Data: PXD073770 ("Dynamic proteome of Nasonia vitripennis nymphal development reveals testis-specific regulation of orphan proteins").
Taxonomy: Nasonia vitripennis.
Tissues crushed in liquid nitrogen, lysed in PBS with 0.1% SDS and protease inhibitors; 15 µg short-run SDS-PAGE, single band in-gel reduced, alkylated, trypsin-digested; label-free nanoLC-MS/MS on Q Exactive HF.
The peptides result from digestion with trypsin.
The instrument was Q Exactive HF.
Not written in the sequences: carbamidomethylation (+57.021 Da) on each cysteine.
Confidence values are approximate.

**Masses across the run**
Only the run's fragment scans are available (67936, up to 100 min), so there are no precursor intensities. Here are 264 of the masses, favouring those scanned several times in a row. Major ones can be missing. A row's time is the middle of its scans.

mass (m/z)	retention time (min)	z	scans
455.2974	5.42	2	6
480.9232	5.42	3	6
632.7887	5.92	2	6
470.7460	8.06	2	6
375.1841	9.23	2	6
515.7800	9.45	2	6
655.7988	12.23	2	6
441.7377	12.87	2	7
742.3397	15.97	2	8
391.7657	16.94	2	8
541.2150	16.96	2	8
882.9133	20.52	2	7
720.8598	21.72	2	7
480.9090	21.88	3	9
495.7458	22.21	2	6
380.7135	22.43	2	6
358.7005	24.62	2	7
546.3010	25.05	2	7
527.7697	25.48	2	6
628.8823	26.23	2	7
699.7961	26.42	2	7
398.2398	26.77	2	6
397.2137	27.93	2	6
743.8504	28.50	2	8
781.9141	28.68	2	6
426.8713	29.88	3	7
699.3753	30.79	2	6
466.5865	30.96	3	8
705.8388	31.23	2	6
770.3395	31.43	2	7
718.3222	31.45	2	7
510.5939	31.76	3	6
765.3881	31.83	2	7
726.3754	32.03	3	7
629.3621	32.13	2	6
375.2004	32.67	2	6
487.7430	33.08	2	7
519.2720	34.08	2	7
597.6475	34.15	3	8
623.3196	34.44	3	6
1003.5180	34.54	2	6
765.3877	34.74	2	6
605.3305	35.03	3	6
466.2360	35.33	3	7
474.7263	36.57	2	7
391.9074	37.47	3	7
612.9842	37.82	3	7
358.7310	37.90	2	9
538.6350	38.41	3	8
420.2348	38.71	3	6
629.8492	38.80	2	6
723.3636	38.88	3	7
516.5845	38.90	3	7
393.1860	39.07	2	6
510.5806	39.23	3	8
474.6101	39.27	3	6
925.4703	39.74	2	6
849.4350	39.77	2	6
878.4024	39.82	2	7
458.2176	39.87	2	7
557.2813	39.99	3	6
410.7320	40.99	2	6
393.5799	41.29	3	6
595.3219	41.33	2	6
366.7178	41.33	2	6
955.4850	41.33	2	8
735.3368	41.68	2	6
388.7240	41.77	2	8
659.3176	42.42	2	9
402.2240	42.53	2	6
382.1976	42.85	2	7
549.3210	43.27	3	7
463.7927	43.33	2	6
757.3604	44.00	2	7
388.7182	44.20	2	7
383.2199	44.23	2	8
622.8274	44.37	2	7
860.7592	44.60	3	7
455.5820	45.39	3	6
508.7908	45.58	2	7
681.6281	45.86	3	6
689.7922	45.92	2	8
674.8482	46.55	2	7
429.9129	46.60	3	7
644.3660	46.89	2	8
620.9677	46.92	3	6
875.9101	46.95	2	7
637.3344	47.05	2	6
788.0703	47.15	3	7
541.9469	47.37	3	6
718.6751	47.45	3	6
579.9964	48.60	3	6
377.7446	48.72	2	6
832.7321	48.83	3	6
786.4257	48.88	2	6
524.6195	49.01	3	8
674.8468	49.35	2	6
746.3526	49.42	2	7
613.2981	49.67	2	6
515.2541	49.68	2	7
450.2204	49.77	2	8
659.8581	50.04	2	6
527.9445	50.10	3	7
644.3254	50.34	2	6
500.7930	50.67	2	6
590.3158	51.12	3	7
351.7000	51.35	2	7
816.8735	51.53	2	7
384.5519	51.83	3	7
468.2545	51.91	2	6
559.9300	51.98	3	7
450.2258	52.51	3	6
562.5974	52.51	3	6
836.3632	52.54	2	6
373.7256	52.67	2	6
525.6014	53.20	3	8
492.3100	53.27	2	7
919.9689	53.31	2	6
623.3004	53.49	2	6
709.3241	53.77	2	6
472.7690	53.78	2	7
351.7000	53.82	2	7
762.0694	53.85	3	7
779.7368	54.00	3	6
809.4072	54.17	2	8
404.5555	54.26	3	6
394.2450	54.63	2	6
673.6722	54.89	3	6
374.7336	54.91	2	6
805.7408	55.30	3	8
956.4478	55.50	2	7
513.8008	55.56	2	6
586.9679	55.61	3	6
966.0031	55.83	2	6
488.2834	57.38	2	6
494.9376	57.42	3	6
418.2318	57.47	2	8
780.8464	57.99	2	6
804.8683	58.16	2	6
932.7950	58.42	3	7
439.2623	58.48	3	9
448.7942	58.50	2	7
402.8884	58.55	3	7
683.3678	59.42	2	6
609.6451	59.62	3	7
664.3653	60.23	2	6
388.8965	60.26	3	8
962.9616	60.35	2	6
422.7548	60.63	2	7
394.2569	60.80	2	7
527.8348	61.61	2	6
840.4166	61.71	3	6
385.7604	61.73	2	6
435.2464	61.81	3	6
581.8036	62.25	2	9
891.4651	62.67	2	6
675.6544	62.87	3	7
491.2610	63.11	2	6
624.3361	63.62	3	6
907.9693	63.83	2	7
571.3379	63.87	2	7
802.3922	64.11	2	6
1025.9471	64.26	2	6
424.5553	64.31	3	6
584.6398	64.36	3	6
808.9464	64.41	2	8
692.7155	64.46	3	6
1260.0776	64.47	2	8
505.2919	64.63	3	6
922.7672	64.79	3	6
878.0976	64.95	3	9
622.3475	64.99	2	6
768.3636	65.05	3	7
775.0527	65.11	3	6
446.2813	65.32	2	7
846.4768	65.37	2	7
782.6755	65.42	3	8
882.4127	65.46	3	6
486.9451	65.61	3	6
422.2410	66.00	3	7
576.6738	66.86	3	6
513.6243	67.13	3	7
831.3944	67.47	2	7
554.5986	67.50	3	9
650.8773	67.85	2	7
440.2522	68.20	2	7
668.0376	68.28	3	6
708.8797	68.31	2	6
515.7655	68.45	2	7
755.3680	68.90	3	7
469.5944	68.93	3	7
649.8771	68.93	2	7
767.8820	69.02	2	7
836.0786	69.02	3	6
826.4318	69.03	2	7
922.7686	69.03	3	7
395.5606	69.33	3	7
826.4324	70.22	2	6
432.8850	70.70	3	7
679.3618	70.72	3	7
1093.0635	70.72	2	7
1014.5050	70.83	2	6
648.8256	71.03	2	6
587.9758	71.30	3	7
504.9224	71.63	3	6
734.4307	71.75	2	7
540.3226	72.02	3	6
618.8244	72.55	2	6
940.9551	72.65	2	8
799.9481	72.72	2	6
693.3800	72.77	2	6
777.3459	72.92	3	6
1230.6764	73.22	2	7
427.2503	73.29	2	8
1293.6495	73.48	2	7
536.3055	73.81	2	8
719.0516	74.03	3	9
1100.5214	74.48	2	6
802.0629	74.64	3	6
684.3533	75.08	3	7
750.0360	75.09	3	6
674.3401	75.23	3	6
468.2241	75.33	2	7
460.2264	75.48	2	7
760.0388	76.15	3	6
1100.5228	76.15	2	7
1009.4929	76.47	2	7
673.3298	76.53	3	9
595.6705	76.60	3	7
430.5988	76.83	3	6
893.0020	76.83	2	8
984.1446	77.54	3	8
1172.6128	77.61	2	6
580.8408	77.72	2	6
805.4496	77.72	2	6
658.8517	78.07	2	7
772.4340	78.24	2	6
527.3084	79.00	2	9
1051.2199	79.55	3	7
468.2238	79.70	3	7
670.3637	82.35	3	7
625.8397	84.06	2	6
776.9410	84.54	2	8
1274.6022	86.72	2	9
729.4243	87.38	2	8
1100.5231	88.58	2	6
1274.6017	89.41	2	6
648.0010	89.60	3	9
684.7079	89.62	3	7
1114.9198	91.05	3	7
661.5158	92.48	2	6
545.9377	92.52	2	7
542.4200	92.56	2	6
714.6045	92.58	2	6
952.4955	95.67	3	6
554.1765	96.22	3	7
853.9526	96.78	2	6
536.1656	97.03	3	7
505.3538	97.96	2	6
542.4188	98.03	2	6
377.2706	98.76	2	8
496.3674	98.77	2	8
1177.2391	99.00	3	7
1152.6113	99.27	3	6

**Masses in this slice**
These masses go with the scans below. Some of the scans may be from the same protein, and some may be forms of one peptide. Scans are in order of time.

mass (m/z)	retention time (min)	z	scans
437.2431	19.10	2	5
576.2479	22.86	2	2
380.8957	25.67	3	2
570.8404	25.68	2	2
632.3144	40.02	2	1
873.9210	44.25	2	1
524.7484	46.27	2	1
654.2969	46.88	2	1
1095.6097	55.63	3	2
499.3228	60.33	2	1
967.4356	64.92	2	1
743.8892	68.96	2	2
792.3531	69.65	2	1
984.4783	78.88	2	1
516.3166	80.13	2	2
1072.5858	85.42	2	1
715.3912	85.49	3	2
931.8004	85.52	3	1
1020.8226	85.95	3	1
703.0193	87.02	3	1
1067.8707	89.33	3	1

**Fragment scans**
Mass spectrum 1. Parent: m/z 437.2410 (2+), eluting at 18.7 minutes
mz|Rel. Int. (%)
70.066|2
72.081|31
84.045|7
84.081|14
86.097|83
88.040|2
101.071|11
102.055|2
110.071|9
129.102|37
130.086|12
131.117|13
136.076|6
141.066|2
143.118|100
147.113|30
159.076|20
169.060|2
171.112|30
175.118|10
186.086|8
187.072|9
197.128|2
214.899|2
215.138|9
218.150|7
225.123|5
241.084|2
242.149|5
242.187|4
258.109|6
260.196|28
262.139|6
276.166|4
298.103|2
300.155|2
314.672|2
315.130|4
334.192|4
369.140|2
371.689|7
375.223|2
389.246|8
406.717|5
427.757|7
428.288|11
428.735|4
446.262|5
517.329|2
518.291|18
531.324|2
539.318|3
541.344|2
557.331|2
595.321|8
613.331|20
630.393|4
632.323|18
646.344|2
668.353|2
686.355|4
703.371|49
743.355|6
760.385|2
Fragment annotation: V immonium at 72.08 | E-H2O immonium at 84.05 | L/I immonium at 86.10 | Q immonium at 101.07 | E immonium at 102.06 | a(2) at 143.12 | b(2) at 171.11 | y(1) at 175.12 | internal-GQ at 186.09 | internal-IT-H2O at 197.13 | internal-IT at 215.14 | internal-QE at 258.11 | y(2) at 276.17 | y(5)-H2O 2+ at 314.67 | internal-GQE at 315.13 | y(3) at 389.25 | y(4) at 518.29 | y(5) at 646.34 | y(6) at 703.37
Matches:
- AVGQEITR: probable, 90%
Protein: Protein phosphatase PP2A regulatory subunit A (100117468, A0A7M7T7M8)
Looks chimeric with: IQGEALDK (2+, m/z 437.24): y(1) at 147.11 | b(2) at 242.15 | y(2) at 262.14 | y(3) at 375.22 | y(4) at 446.26 | y(6) at 632.32 | y(7) at 760.39

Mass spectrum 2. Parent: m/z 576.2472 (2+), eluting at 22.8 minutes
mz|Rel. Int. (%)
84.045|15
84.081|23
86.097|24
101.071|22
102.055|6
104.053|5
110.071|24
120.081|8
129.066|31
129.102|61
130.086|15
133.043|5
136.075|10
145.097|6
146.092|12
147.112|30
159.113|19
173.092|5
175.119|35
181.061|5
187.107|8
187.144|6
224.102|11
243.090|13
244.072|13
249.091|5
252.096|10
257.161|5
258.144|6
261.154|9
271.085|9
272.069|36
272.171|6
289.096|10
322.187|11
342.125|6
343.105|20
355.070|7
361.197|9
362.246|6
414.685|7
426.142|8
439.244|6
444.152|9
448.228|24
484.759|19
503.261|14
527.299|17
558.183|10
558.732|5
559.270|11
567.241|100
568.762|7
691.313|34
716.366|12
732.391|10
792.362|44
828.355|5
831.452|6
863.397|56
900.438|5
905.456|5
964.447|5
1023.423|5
Fragment annotation: Q-NH3 immonium at 84.05 | a(1) at 101.07 | C(cam) immonium at 133.04 | internal-AT-CO at 145.10 | internal-AT at 173.09 | y(1) at 175.12 | b(2)-H2O at 271.09 | b(2)-NH3 at 272.07 | b(2) at 289.10 | b(3)-H2O at 342.13 | b(3)-NH3 at 343.11 | y(2) at 361.20 | b(4)-NH3 at 444.15 | y(3) at 448.23 | prec-H2O 2+ at 567.24 | y(5) at 691.31 | y(6) at 792.36 | y(7) at 863.40 | y(8) at 1023.42
Matches:
- QCATDQSWR: secure, 99%
Protein: Protein phosphatase PP2A regulatory subunit A (100117468, A0A7M7T7M8)

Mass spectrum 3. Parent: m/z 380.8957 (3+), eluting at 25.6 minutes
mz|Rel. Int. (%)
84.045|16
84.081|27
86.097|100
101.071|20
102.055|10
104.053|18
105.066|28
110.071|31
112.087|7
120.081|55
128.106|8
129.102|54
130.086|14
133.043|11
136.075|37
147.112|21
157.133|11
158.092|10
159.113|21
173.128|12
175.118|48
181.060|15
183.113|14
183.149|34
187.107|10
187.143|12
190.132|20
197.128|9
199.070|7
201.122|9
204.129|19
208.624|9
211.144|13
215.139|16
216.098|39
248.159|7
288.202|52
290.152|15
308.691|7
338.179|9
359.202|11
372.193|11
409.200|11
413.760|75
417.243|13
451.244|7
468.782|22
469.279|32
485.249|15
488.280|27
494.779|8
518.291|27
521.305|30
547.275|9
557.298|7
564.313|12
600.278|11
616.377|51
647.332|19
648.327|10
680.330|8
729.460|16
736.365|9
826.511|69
Fragment annotation: E-H2O immonium at 84.05 | K-NH3 immonium at 84.08 | L/I immonium at 86.10 | Q immonium at 101.07 | E immonium at 102.06 | R-NH3 immonium at 112.09 | y(1)-NH3 at 158.09 | a(2) at 159.11 | y(1) at 175.12 | internal-PI-CO at 183.15 | b(2) at 187.11 | internal-PI at 211.14 | internal-SQ at 216.10 | y(2) at 288.20 | y(5) 2+ at 308.69 | y(7) 2+ at 413.76 | y(3) at 417.24 | y(8)-H2O 2+ at 468.78 | y(8)-NH3 2+ at 469.28 | y(4) at 488.28 | y(9) 2+ at 521.31 | y(5) at 616.38 | y(6) at 729.46 | y(7) at 826.51
Matches:
- VSQPIKAELR: secure, 99%
Protein: Protein phosphatase PP2A regulatory subunit A (100117468, A0A7M7T7M8)

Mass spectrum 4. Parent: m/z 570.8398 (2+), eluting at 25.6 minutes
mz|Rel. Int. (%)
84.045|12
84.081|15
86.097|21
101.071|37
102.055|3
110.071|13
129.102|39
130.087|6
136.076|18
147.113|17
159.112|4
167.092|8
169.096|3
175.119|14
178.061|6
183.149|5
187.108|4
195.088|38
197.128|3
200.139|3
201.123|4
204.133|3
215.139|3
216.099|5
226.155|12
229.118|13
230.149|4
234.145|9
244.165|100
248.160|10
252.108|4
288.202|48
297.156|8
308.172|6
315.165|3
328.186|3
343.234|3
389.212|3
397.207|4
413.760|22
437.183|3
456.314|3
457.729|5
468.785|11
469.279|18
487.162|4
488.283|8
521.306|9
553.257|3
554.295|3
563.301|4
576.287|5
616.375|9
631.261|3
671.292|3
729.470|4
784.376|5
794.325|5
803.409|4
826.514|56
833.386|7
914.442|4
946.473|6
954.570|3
Same neutral mass as scan 3, at another charge and at about the same time. The peaks in common include that scan's y(1), y(2), y(4), y(5), y(6), y(7), y(7) 2+ and y(9) 2+.
Fragment annotation: E-H2O immonium at 84.05 | K-NH3 immonium at 84.08 | L/I immonium at 86.10 | Q immonium at 101.07 | E immonium at 102.06 | a(2) at 159.11 | b(2)-H2O at 169.10 | y(1) at 175.12 | b(2) at 187.11 | y(2) at 288.20 | b(3)-H2O at 297.16 | b(3) at 315.17 | y(7) 2+ at 413.76 | y(8)-H2O 2+ at 468.79 | y(8)-NH3 2+ at 469.28 | y(4) at 488.28 | y(9) 2+ at 521.31 | y(5) at 616.38 | y(6) at 729.47 | y(7) at 826.51 | y(8) at 954.57
Matches:
- VSQPIKAELR: secure, 99%
Protein: Protein phosphatase PP2A regulatory subunit A (100117468, A0A7M7T7M8)

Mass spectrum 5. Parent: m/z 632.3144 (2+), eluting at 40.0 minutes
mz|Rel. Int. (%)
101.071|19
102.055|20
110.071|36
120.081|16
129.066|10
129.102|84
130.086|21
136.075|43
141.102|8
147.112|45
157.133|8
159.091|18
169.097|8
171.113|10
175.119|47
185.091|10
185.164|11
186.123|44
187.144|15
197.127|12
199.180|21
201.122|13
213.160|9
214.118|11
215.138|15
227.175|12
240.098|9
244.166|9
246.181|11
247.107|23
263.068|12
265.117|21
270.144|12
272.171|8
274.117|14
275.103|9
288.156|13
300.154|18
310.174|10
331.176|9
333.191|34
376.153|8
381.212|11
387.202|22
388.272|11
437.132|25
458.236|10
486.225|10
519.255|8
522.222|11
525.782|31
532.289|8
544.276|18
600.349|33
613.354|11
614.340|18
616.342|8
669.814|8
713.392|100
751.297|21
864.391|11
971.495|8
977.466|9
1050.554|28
Fragment annotation: nothing assigned
Matches: not identified

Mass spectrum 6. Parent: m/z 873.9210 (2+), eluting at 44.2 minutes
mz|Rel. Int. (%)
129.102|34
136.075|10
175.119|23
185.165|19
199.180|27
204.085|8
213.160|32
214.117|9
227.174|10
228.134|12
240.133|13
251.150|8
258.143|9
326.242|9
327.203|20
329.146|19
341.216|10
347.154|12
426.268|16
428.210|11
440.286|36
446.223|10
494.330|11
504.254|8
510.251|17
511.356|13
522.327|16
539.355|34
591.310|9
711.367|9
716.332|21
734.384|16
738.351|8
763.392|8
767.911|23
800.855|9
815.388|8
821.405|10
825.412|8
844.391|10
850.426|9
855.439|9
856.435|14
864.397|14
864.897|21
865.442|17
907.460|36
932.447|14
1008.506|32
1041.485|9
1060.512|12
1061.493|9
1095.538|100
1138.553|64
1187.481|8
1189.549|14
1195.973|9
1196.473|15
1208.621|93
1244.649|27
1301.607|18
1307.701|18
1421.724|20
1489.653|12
Fragment annotation: y(1)-H2O at 129.10 | Y immonium at 136.08 | y(2)-NH3 at 258.14 | b(4)-H2O at 329.15 | b(4) at 347.15 | b(5)-H2O at 428.21 | b(5) at 446.22 | y(6) at 734.38 | y(7) at 821.41 | prec-H2O 2+ at 864.90 | y(9) at 1041.49 | y(10) at 1138.55 | y(11) at 1301.61
Matches:
- STSAVYPGYSPYAQQK: probable, 90%
Protein: E3 SUMO-protein ligase PIAS3 (A0A7M7HH22)
Looks chimeric with: VLLNVISTGSTASSNKR (2+, m/z 873.99): y(1) at 175.12 | b(2) at 213.16 | b(3) at 326.24 | b(4) at 440.29 | b(5) at 539.36 | y(9) at 907.46 | y(10) at 1008.51 | y(11) at 1095.54 | y(12) at 1208.62 | y(14) at 1421.72

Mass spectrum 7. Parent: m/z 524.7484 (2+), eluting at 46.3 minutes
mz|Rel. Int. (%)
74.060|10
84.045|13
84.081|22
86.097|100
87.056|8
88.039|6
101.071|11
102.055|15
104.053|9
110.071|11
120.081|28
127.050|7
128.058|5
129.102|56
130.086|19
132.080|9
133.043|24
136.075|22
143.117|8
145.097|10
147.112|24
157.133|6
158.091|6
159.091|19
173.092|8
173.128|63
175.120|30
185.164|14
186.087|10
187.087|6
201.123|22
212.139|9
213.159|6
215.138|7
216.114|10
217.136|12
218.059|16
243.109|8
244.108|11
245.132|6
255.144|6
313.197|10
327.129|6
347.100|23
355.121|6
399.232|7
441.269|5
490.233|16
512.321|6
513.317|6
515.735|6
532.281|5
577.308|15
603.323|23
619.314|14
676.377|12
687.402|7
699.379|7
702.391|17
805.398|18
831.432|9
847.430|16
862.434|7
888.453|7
Fragment annotation: E-H2O immonium at 84.05 | L/I immonium at 86.10 | E immonium at 102.06 | a(1) at 133.04 | y(1)-NH3 at 158.09 | W immonium at 159.09 | y(1) at 175.12 | b(2) at 218.06 | b(3) at 347.10 | prec-H2O 2+ at 515.74 | y(4) at 603.32 | y(5) at 702.39 | y(6) at 831.43 | y(7) at 888.45
Matches:
- CGEVIWER: secure, 99%
Protein: LanC-like protein 2 (100121604, A0A7M7QI49)

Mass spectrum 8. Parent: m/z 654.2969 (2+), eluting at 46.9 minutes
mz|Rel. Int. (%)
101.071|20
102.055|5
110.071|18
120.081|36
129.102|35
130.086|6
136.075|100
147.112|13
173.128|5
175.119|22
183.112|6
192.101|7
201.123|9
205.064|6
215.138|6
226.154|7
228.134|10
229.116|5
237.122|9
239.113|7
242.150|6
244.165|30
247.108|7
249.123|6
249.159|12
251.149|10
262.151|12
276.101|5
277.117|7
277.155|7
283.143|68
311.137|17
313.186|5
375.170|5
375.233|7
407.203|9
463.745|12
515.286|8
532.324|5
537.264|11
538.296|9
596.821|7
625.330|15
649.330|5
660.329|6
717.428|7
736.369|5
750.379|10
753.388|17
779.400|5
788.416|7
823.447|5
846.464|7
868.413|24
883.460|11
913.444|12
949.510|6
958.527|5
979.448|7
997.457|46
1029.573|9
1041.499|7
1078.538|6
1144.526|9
Fragment annotation: Q immonium at 101.07 | E immonium at 102.06 | F immonium at 120.08 | Y immonium at 136.08 | internal-IS-CO at 173.13 | y(1) at 175.12 | internal-IS-H2O at 183.11 | internal-IS at 201.12 | internal-FE-CO at 249.12 | internal-YI-CO at 249.16 | y(2) at 262.15 | internal-FE at 277.12 | internal-YI at 277.16 | a(2) at 283.14 | b(2) at 311.14 | y(3) at 375.23 | y(4) at 538.30 | y(5) at 625.33 | y(6) at 753.39 | y(7) at 868.41 | y(8)-H2O at 979.45 | y(8) at 997.46 | y(9) at 1144.53
Matches:
- YFEDQSYISR: secure, 99%
Protein: LanC-like protein 2 (100121604, A0A7M7QI49)
Looks chimeric with: YTQYTMETLR (2+, m/z 653.31): y(5) at 649.33 | y(6) at 750.38 | y(7) at 913.44 | y(8) at 1041.50

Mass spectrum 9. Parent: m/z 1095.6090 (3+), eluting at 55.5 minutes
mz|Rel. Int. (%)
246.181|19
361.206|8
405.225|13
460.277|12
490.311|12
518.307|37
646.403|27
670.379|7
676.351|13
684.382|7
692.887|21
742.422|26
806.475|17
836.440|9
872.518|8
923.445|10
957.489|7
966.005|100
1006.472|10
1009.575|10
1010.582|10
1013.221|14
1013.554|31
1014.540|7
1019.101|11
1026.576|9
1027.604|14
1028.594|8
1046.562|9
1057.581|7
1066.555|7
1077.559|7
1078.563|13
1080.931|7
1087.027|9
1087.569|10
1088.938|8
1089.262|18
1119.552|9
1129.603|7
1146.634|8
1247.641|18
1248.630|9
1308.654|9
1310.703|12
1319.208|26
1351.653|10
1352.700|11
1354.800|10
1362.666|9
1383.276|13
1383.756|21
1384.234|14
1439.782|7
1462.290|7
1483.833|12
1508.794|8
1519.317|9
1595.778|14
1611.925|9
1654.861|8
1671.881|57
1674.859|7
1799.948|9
Fragment annotation: y(2) at 246.18 | y(3) at 361.21 | b(4) at 405.23 | y(4) at 460.28 | a(5) at 490.31 | b(5) at 518.31 | b(6) at 646.40 | y(6) at 676.35 | b(13)-NH3 2+ at 684.38 | b(13) 2+ at 692.89 | b(14) 2+ at 742.42 | b(15) 2+ at 806.48 | y(15) 2+ at 836.44 | y(9) at 1006.47 | b(10)-NH3 at 1010.58 | b(10) at 1027.60 | prec-H2O 3+ at 1088.94 | prec-NH3 3+ at 1089.26 | y(10) at 1119.55 | y(11) at 1247.64 | y(24)-NH3 2+ at 1310.70 | y(24) 2+ at 1319.21 | y(12) at 1362.67 | y(26) 2+ at 1439.78 | b(14) at 1483.83 | b(28) 2+ at 1519.32 | b(15) at 1611.93 | y(15)-NH3 at 1654.86 | y(15) at 1671.88
Matches:
- IGPHLKPNAVQTQVKPVLDKLNTDTDVDVK selected as M+2: secure, 99%
Protein: Protein phosphatase PP2A regulatory subunit A (100117468, A0A7M7T7M8)

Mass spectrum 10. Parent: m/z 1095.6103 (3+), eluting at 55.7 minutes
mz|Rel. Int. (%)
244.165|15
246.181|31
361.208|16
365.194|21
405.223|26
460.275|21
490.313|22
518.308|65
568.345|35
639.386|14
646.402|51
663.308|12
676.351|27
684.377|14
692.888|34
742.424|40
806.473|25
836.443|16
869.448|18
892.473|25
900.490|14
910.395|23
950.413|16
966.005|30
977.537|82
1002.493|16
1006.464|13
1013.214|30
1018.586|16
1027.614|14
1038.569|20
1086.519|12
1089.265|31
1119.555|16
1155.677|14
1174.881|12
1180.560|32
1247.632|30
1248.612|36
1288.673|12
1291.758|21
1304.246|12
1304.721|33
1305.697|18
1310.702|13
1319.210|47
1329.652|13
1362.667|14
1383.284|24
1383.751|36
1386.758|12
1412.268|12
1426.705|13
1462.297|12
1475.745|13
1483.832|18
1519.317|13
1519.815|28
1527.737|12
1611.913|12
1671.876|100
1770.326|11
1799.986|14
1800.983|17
Fragment annotation: y(2) at 246.18 | y(3) at 361.21 | b(4) at 405.22 | y(4) at 460.28 | a(5) at 490.31 | b(5) at 518.31 | b(6) at 646.40 | y(6) at 676.35 | b(13)-NH3 2+ at 684.38 | b(13) 2+ at 692.89 | b(14) 2+ at 742.42 | b(15) 2+ at 806.47 | y(15) 2+ at 836.44 | y(16) 2+ at 900.49 | y(9) at 1006.46 | b(19) 2+ at 1018.59 | b(10) at 1027.61 | prec-NH3 3+ at 1089.27 | y(10) at 1119.56 | b(11) at 1155.68 | y(11) at 1247.63 | b(24) 2+ at 1304.25 | y(24)-NH3 2+ at 1310.70 | y(24) 2+ at 1319.21 | y(12) at 1362.67 | b(26) 2+ at 1412.27 | y(13) at 1475.75 | b(14) at 1483.83 | b(28) 2+ at 1519.32 | b(28) 2+ isotope at 1519.82 | b(15) at 1611.91 | y(15) at 1671.88 | y(16) at 1799.99 | y(16) isotope at 1800.98
Matches:
- IGPHLKPNAVQTQVKPVLDKLNTDTDVDVK selected as M+2: secure, 99%
Protein: Protein phosphatase PP2A regulatory subunit A (100117468, A0A7M7T7M8)

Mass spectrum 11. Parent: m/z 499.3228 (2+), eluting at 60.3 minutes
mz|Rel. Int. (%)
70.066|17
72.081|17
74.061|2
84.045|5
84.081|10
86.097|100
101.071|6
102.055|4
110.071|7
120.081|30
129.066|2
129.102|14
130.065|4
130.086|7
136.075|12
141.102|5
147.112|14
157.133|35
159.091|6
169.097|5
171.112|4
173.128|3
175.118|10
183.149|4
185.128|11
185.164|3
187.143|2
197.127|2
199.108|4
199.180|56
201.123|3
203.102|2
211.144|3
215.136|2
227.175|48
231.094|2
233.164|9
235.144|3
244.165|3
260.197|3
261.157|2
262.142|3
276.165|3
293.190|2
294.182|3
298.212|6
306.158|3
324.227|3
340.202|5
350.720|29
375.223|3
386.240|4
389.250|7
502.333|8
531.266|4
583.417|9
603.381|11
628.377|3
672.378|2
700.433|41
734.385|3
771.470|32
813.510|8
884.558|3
Fragment annotation: P immonium at 70.07 | T immonium at 74.06 | L/I immonium at 86.10 | internal-AP-CO at 141.10 | internal-LA-CO at 157.13 | internal-AP at 169.10 | internal-PT-CO at 171.11 | y(1) at 175.12 | internal-LA at 185.13 | internal-TL-CO at 187.14 | internal-TL-H2O at 197.13 | internal-PT at 199.11 | a(2) at 199.18 | internal-TL at 215.14 | b(2) at 227.18 | y(2) at 276.17 | y(5)-H2O 2+ at 293.19 | b(3) at 298.21 | y(6) 2+ at 350.72 | y(7) 2+ at 386.24 | y(3) at 389.25 | y(4) at 502.33 | y(5) at 603.38 | y(6) at 700.43 | y(7) at 771.47 | y(8) at 884.56
Matches:
- LLAPTLITR: secure, 99%
Protein: Small ribosomal subunit protein mS26 (A0A7M7QYE4)

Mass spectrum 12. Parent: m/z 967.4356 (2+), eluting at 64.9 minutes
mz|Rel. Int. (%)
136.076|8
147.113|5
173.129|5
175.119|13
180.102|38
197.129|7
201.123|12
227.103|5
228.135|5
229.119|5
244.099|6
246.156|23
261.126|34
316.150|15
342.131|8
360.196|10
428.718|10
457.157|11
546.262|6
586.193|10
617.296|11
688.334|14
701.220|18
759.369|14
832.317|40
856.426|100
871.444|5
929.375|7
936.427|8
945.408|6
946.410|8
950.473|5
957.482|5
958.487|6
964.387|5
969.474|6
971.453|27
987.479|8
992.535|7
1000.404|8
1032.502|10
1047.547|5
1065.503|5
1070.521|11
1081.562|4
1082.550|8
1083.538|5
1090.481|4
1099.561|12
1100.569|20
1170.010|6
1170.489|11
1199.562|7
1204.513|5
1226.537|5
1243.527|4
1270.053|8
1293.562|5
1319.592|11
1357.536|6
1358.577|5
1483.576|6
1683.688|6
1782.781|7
Fragment annotation: Y immonium at 136.08 | a(2) at 173.13 | y(1) at 175.12 | b(2) at 201.12 | b(3) at 316.15 | y(7) at 929.38 | y(8) at 1000.40 | y(11) at 1357.54
Matches:
- SLDLFNNEATNM(+15.99)DNYR selected as M+1: favoured, 70%
Protein: Acidic leucine-rich nuclear phosphoprotein 32 family member A (A0A7M7QKJ5), if the peptide is right

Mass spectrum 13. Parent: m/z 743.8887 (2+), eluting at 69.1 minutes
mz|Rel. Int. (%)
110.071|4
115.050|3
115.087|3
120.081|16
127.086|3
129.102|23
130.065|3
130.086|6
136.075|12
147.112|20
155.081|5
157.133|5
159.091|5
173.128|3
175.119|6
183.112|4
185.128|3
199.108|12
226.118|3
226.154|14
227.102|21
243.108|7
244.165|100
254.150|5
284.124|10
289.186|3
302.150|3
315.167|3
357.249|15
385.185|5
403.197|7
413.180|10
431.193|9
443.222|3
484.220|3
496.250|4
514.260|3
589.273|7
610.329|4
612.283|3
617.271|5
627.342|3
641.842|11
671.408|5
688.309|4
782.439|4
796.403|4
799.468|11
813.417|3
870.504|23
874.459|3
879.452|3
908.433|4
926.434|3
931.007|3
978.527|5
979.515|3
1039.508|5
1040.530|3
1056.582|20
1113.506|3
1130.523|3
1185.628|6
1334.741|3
Fragment annotation: F immonium at 120.08 | internal-GP-CO at 127.09 | y(1)-H2O at 129.10 | y(1)-NH3 at 130.09 | y(1) at 147.11 | internal-GP at 155.08 | W immonium at 159.09 | internal-PE-CO at 199.11 | y(2)-H2O at 226.15 | internal-PE at 227.10 | internal-QN at 243.11 | y(2) at 244.17 | internal-GPE at 284.12 | b(3) at 302.15 | internal-NTV at 315.17 | y(3) at 357.25 | a(4) at 403.20 | b(4)-H2O at 413.18 | b(4) at 431.19 | internal-QNTV at 443.22 | internal-PEWA at 484.22 | a(5) at 589.27 | b(5) at 617.27 | y(11) 2+ at 641.84 | y(6) at 671.41 | b(6) at 688.31 | y(7)-NH3 at 782.44 | y(7) at 799.47 | y(8) at 870.50 | y(9) at 1056.58 | b(10)-NH3 at 1113.51 | b(10) at 1130.52 | y(10) at 1185.63
Matches:
- FGPEWAQNTVIPK: secure, 99%
Protein: Protein phosphatase PP2A regulatory subunit A (100117468, A0A7M7T7M8)

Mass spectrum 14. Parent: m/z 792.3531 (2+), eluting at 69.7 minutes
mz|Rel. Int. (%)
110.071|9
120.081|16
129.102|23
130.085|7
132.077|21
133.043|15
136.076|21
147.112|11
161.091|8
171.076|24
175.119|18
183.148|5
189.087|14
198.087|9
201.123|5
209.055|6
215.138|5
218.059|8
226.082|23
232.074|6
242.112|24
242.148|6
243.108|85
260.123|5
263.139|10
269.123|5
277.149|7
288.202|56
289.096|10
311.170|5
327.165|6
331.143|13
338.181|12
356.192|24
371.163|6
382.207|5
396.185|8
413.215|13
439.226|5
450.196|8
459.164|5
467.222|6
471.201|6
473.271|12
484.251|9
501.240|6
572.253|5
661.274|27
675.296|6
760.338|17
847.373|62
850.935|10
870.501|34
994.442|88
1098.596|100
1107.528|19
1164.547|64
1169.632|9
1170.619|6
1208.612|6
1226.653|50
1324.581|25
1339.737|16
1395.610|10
Fragment annotation: F immonium at 120.08 | C(cam) immonium at 133.04 | Y immonium at 136.08 | a(2) at 161.09 | b(2)-H2O at 171.08 | y(1) at 175.12 | b(2) at 189.09 | internal-CG at 218.06 | internal-AC at 232.07 | b(3)-H2O at 242.11 | b(3) at 260.12 | internal-ACG at 289.10 | internal-CGL at 331.14 | y(2) at 338.18 | b(5)-H2O at 459.16 | y(3) at 501.24 | b(6)-H2O at 572.25 | y(4) at 661.27 | y(5) at 760.34 | y(6) at 847.37 | y(7) at 994.44 | y(8) at 1107.53 | y(9) at 1164.55 | y(10) at 1324.58 | y(11) at 1395.61
Matches:
- TSACGLFSVCYYR: secure, 99%
Protein: Protein phosphatase PP2A regulatory subunit A (100117468, A0A7M7T7M8)

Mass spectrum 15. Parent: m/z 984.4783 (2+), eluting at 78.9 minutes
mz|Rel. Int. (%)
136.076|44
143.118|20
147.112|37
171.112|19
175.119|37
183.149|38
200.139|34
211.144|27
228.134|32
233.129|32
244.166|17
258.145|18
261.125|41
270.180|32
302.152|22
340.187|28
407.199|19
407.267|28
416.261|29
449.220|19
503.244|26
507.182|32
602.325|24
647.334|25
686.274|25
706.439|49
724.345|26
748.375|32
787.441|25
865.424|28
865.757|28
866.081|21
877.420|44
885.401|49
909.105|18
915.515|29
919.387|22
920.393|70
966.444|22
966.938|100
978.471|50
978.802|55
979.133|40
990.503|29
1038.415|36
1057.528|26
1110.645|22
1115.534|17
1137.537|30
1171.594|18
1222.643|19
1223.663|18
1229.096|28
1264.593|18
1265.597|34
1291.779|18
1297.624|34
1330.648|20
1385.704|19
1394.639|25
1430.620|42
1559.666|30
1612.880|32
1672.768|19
Fragment annotation: nothing assigned
Matches: unknown
A peptide near this m/z would explain some peaks: SVEM(+15.99)LEQM(+15.99)IETGMNVAR (2+, m/z 985.45): y(1) at 175.12 | y(6) at 647.33 | y(7) at 748.38 | y(8) at 877.42 | y(9) at 990.50 | y(10) at 1137.54 | y(11) at 1265.60 | y(12) at 1394.64

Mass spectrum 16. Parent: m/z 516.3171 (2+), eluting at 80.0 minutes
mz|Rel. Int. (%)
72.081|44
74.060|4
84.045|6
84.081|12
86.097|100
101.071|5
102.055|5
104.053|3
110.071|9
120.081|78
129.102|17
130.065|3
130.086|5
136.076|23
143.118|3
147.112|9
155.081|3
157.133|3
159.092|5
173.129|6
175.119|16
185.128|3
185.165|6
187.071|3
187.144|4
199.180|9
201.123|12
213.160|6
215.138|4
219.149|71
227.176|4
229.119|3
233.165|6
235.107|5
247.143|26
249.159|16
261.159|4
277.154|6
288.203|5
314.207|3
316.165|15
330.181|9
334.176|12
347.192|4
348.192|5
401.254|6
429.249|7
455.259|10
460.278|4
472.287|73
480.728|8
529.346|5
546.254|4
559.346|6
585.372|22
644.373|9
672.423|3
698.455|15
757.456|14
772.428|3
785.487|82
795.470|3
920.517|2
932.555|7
Fragment annotation: V immonium at 72.08 | L/I immonium at 86.10 | F immonium at 120.08 | internal-SL-CO at 173.13 | y(1) at 175.12 | internal-LI-CO at 199.18 | internal-SL at 201.12 | a(2) at 219.15 | internal-LI at 227.18 | internal-FS at 235.11 | b(2) at 247.14 | y(2) at 288.20 | internal-SLI at 314.21 | b(3)-H2O at 316.17 | internal-FSL-H2O at 330.18 | b(3) at 334.18 | internal-FSL at 348.19 | b(4)-H2O at 429.25 | y(4)-NH3 at 455.26 | y(4) at 472.29 | y(5) at 585.37 | y(6) at 698.46 | y(7) at 785.49 | y(8) at 932.56
Matches:
- VFSLIPSLR: secure, 99%
Protein: Acidic leucine-rich nuclear phosphoprotein 32 family member A (A0A7M7QKJ5)
Looks chimeric with: LYLDALIGR (2+, m/z 517.31): b(2) at 277.15 | y(5) at 529.35 | y(6) at 644.37 | y(7) at 757.46 | y(8) at 920.52

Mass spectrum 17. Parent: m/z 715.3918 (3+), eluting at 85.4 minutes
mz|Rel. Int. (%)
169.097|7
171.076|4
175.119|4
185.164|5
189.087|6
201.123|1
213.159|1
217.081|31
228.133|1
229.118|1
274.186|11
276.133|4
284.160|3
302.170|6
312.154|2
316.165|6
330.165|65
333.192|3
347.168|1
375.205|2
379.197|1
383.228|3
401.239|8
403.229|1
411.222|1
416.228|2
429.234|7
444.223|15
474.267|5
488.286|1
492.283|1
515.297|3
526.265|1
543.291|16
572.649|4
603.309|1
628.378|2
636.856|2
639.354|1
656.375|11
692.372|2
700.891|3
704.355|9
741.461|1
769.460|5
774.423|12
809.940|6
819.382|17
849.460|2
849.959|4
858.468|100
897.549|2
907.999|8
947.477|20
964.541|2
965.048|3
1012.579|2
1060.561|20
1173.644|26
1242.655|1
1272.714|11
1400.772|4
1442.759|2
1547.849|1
Fragment annotation: internal-PA at 169.10 | y(1) at 175.12 | internal-LV-CO at 185.16 | a(2) at 189.09 | internal-DL-CO at 201.12 | internal-LV at 213.16 | b(2) at 217.08 | internal-QV at 228.13 | internal-DL at 229.12 | y(2) at 274.19 | internal-FQ at 276.13 | a(3) at 302.17 | b(3)-H2O at 312.15 | internal-PAF at 316.17 | b(3) at 330.17 | internal-AFQ at 347.17 | a(4) at 401.24 | y(3) at 403.23 | b(4)-H2O at 411.22 | b(4) at 429.23 | internal-PAFQ at 444.22 | y(4) at 474.27 | internal-FQVL at 488.29 | internal-PAFQV at 543.29 | y(5) at 603.31 | y(11) 2+ at 636.86 | internal-PAFQVL at 656.38 | y(12)-NH3 2+ at 692.37 | y(12) 2+ at 700.89 | y(6) at 704.36 | y(13) 2+ at 774.42 | y(14) 2+ at 809.94 | y(7) at 819.38 | y(15)-H2O 2+ at 849.46 | y(15)-NH3 2+ at 849.96 | y(15) 2+ at 858.47 | y(16) 2+ at 908.00 | y(8) at 947.48 | y(17) 2+ at 964.54 | y(17) 2+ isotope at 965.05 | y(9) at 1060.56 | y(10) at 1173.64 | y(11) at 1272.71 | y(12) at 1400.77 | y(13) at 1547.85
Matches:
- TDLVPAFQVLLKDTEAEVR: secure, 99%
Protein: Protein phosphatase PP2A regulatory subunit A (100117468, A0A7M7T7M8)

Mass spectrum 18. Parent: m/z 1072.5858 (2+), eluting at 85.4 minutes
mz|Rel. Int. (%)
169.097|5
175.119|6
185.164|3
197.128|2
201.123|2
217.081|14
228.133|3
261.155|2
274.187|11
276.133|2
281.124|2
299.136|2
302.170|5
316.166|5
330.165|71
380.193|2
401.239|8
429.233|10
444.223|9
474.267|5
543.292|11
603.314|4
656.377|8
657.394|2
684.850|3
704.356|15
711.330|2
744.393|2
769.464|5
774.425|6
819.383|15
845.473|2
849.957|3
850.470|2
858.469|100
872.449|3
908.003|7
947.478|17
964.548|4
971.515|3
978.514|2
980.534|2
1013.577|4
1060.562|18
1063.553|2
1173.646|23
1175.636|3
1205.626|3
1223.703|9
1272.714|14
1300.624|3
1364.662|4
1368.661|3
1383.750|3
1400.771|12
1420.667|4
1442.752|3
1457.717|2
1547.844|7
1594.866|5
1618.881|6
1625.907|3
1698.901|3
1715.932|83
Same neutral mass as scan 17, at another charge and at about the same time. Shared peaks include scan 17's y(10), y(11), y(12), y(13), y(13) 2+, y(15) 2+, y(16) 2+ and y(17) 2+.
Fragment annotation: internal-PA at 169.10 | y(1) at 175.12 | internal-VP at 197.13 | b(2) at 217.08 | internal-QV at 228.13 | y(2) at 274.19 | internal-FQ at 276.13 | a(3) at 302.17 | internal-PAF at 316.17 | b(3) at 330.17 | a(4) at 401.24 | b(4) at 429.23 | internal-PAFQ at 444.22 | y(4) at 474.27 | internal-PAFQV at 543.29 | y(5) at 603.31 | internal-PAFQVL at 656.38 | y(6) at 704.36 | b(7) at 744.39 | y(13) 2+ at 774.43 | y(7) at 819.38 | y(15)-NH3 2+ at 849.96 | y(15) 2+ at 858.47 | b(8) at 872.45 | y(16) 2+ at 908.00 | y(8) at 947.48 | y(17) 2+ at 964.55 | b(9) at 971.52 | y(9) at 1060.56 | y(10) at 1173.65 | y(11) at 1272.71 | y(12)-NH3 at 1383.75 | y(12) at 1400.77 | y(13) at 1547.84 | y(14) at 1618.88 | y(15)-NH3 at 1698.90 | y(15) at 1715.93
Matches:
- TDLVPAFQVLLKDTEAEVR: secure, 99%
Protein: Protein phosphatase PP2A regulatory subunit A (100117468, A0A7M7T7M8)

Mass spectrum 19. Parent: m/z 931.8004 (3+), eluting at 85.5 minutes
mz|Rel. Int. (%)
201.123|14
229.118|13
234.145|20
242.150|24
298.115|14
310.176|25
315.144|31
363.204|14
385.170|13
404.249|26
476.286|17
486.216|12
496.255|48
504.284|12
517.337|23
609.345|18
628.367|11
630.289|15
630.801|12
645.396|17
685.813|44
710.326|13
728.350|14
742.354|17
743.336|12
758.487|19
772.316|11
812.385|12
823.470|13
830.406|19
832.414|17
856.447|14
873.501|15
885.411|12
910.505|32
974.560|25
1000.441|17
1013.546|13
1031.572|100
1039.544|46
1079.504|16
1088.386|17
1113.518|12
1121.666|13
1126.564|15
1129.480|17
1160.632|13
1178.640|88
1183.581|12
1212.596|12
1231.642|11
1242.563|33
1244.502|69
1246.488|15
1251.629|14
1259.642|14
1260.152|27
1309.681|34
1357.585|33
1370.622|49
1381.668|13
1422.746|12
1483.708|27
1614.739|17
Fragment annotation: nothing assigned
Matches: unidentified
A peptide near this m/z would explain some peaks: AGIEDIEVHDYQLMFGTDIQLGLSK (3+, m/z 931.46): y(2) at 234.15 | b(3) at 242.15 | y(4) at 404.25 | b(5) at 486.22 | y(5) at 517.34 | y(6) at 645.40 | b(7) at 728.35 | y(8) at 873.50 | y(10) at 1031.57 | b(10) at 1079.50 | y(11) at 1178.64 | b(11) at 1242.56 | y(12) at 1309.68 | b(12) at 1370.62 | b(13) at 1483.71 | b(14) at 1614.74

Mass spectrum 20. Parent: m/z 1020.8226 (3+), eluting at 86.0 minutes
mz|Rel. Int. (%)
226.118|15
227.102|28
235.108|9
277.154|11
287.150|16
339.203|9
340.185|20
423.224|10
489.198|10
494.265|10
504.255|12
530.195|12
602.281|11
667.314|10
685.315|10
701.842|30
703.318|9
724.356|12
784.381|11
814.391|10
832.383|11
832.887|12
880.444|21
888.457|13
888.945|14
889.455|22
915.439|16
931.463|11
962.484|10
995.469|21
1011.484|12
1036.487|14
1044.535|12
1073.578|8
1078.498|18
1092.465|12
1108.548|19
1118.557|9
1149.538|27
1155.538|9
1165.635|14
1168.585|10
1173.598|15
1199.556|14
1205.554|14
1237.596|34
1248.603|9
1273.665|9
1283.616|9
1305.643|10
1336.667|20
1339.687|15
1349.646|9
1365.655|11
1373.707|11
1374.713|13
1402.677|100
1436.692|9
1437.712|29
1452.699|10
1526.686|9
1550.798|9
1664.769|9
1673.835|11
Fragment annotation: a(2) at 287.15 | y(4) at 504.26 | y(5) at 667.31 | y(12) 2+ at 701.84 | y(6) at 814.39 | y(7) at 915.44 | y(8) at 1078.50 | b(9)-H2O at 1092.47 | y(9) at 1149.54 | b(10)-H2O at 1205.55 | y(10) at 1248.60 | y(11) at 1305.64 | y(12) at 1402.68 | b(13)-H2O at 1526.69 | y(15) at 1673.84
Matches:
- QWYSLEDTSLYTGLPGVAYTFYHYGK selected as M+1: probable, 90%
Protein: LanC-like protein 2 (100121604, A0A7M7QI49)

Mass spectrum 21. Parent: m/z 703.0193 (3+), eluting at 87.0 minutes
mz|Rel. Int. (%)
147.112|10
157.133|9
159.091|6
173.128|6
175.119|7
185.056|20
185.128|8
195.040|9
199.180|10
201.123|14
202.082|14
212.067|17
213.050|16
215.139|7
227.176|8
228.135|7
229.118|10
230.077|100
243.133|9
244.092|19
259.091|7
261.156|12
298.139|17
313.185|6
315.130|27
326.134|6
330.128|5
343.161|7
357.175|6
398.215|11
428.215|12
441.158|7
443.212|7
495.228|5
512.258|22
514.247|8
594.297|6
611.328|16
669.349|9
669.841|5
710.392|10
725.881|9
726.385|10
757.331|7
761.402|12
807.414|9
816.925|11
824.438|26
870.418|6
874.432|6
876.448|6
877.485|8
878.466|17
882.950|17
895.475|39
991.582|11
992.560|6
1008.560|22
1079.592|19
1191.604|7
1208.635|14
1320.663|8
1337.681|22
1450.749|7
Fragment annotation: y(1) at 147.11 | internal-AI-CO at 157.13 | internal-AI at 185.13 | internal-ID-CO at 201.12 | a(2) at 202.08 | b(2)-H2O at 212.07 | b(2)-NH3 at 213.05 | internal-IE-CO at 215.14 | internal-NI at 228.14 | internal-ID at 229.12 | b(2) at 230.08 | internal-IE at 243.13 | internal-DQ at 244.09 | internal-EE at 259.09 | y(2) at 261.16 | internal-QAI at 313.19 | internal-DQA at 315.13 | b(3)-NH3 at 326.13 | internal-EEA at 330.13 | b(3) at 343.16 | internal-IDQ at 357.18 | y(3) at 398.22 | internal-IDQA at 428.22 | b(4)-NH3 at 441.16 | internal-AIEE at 443.21 | y(4)-NH3 at 495.23 | y(4) at 512.26 | y(5)-NH3 at 594.30 | y(5) at 611.33 | y(12) 2+ at 669.35 | y(6) at 710.39 | y(13) 2+ at 725.88 | y(13) 2+ isotope at 726.39 | y(14) 2+ at 761.40 | y(7)-NH3 at 807.41 | y(15)-NH3 2+ at 816.93 | y(7) at 824.44 | y(16)-NH3 2+ at 874.43 | y(16) 2+ at 882.95 | y(8) at 895.48 | y(9) at 1008.56 | y(10) at 1079.59 | y(11)-NH3 at 1191.60 | y(11) at 1208.64 | y(12)-NH3 at 1320.66 | y(12) at 1337.68 | y(13) at 1450.75
Matches:
- DNIDQAIEEALANVVNHNK: secure, 99%
Protein: Small ribosomal subunit protein mS26 (A0A7M7QYE4)

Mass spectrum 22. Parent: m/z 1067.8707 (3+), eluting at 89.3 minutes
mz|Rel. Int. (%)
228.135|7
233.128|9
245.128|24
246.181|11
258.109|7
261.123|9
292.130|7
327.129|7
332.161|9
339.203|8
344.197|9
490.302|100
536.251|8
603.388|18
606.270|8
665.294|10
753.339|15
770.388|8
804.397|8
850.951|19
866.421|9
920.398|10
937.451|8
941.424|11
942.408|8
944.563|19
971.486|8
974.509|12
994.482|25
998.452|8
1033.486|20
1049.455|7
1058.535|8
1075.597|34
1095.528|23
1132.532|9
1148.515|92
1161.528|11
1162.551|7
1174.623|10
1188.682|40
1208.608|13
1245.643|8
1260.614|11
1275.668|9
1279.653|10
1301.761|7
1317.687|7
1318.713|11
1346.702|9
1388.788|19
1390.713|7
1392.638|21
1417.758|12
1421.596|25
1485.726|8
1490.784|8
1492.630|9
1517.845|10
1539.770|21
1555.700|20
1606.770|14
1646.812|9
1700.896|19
Fragment annotation: internal-NL at 228.14 | internal-PF at 245.13 | y(2) at 246.18 | internal-QE at 258.11 | internal-YQ at 292.13 | internal-PFV at 344.20 | y(4) at 490.30 | internal-PFYQ at 536.25 | y(5) at 603.39 | internal-PFYQE at 665.29 | b(7) at 920.40 | b(15)-H2O 2+ at 941.42 | y(8) at 944.56 | b(16)-NH3 2+ at 998.45 | b(8) at 1033.49 | y(9) at 1075.60 | b(9) at 1148.52 | y(10) at 1188.68 | y(11) at 1301.76 | y(12) at 1388.79 | b(11) at 1392.64 | y(13) at 1517.85 | b(12) at 1555.70
Matches:
- VRDFCQNLDPFYQESIIMNNILPFVK selected as M+1: secure, 98%
Protein: Protein phosphatase PP2A regulatory subunit A (100117468, A0A7M7T7M8)

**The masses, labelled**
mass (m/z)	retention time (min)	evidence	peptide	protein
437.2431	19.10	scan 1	AVGQEITR	Protein phosphatase PP2A regulatory subunit A (A0A7M7T7M8)
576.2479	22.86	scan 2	QCATDQSWR	Protein phosphatase PP2A regulatory subunit A (A0A7M7T7M8)
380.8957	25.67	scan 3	VSQPIKAELR	Protein phosphatase PP2A regulatory subunit A (A0A7M7T7M8)
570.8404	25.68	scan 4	VSQPIKAELR	Protein phosphatase PP2A regulatory subunit A (A0A7M7T7M8)
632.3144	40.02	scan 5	no label	-
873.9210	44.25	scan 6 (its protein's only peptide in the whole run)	STSAVYPGYSPYAQQK	E3 SUMO-protein ligase PIAS3 (A0A7M7HH22) (rests on one peptide)
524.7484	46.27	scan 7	CGEVIWER	LanC-like protein 2 (A0A7M7QI49)
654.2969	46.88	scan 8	YFEDQSYISR	LanC-like protein 2 (A0A7M7QI49)
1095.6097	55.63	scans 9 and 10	IGPHLKPNAVQTQVKPVLDKLNTDTDVDVK selected as M+2	Protein phosphatase PP2A regulatory subunit A (A0A7M7T7M8)
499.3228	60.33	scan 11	LLAPTLITR	Small ribosomal subunit protein mS26 (A0A7M7QYE4)
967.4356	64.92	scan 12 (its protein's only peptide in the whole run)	SLDLFNNEATNM(+15.99)DNYR selected as M+1 (uncertain)	Acidic leucine-rich nuclear phosphoprotein 32 family member A (A0A7M7QKJ5), if the peptide is right (rests on one peptide)
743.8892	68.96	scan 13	FGPEWAQNTVIPK	Protein phosphatase PP2A regulatory subunit A (A0A7M7T7M8)
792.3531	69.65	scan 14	TSACGLFSVCYYR	Protein phosphatase PP2A regulatory subunit A (A0A7M7T7M8)
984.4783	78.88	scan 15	no label	-
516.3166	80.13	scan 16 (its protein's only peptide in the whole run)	VFSLIPSLR	Acidic leucine-rich nuclear phosphoprotein 32 family member A (A0A7M7QKJ5) (rests on one peptide)
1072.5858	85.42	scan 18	TDLVPAFQVLLKDTEAEVR	Protein phosphatase PP2A regulatory subunit A (A0A7M7T7M8)
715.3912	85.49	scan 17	TDLVPAFQVLLKDTEAEVR	Protein phosphatase PP2A regulatory subunit A (A0A7M7T7M8)
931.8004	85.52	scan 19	no label	-
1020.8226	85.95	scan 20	QWYSLEDTSLYTGLPGVAYTFYHYGK selected as M+1	LanC-like protein 2 (A0A7M7QI49)
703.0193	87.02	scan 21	DNIDQAIEEALANVVNHNK	Small ribosomal subunit protein mS26 (A0A7M7QYE4)
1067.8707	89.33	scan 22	VRDFCQNLDPFYQESIIMNNILPFVK selected as M+1	Protein phosphatase PP2A regulatory subunit A (A0A7M7T7M8)

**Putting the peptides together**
- Scans 1, 2, 3, 4, 9, 10, 13, 14, 17, 18 and 22: 8 peptides of Protein phosphatase PP2A regulatory subunit A (100117468, A0A7M7T7M8). These scans cover residues 147-169, 252-260, 275-301, 308-333, 475-487 and 549-578 of its 590 residues.
- Scans 7, 8 and 20: 3 peptides of LanC-like protein 2 (100121604, A0A7M7QI49). These scans cover residues 100-135 and 357-364 of its 451 residues.
- Scans 11 and 21: 2 peptides of Small ribosomal subunit protein mS26 (A0A7M7QYE4). These scans cover residues 168-195 of its 223 residues.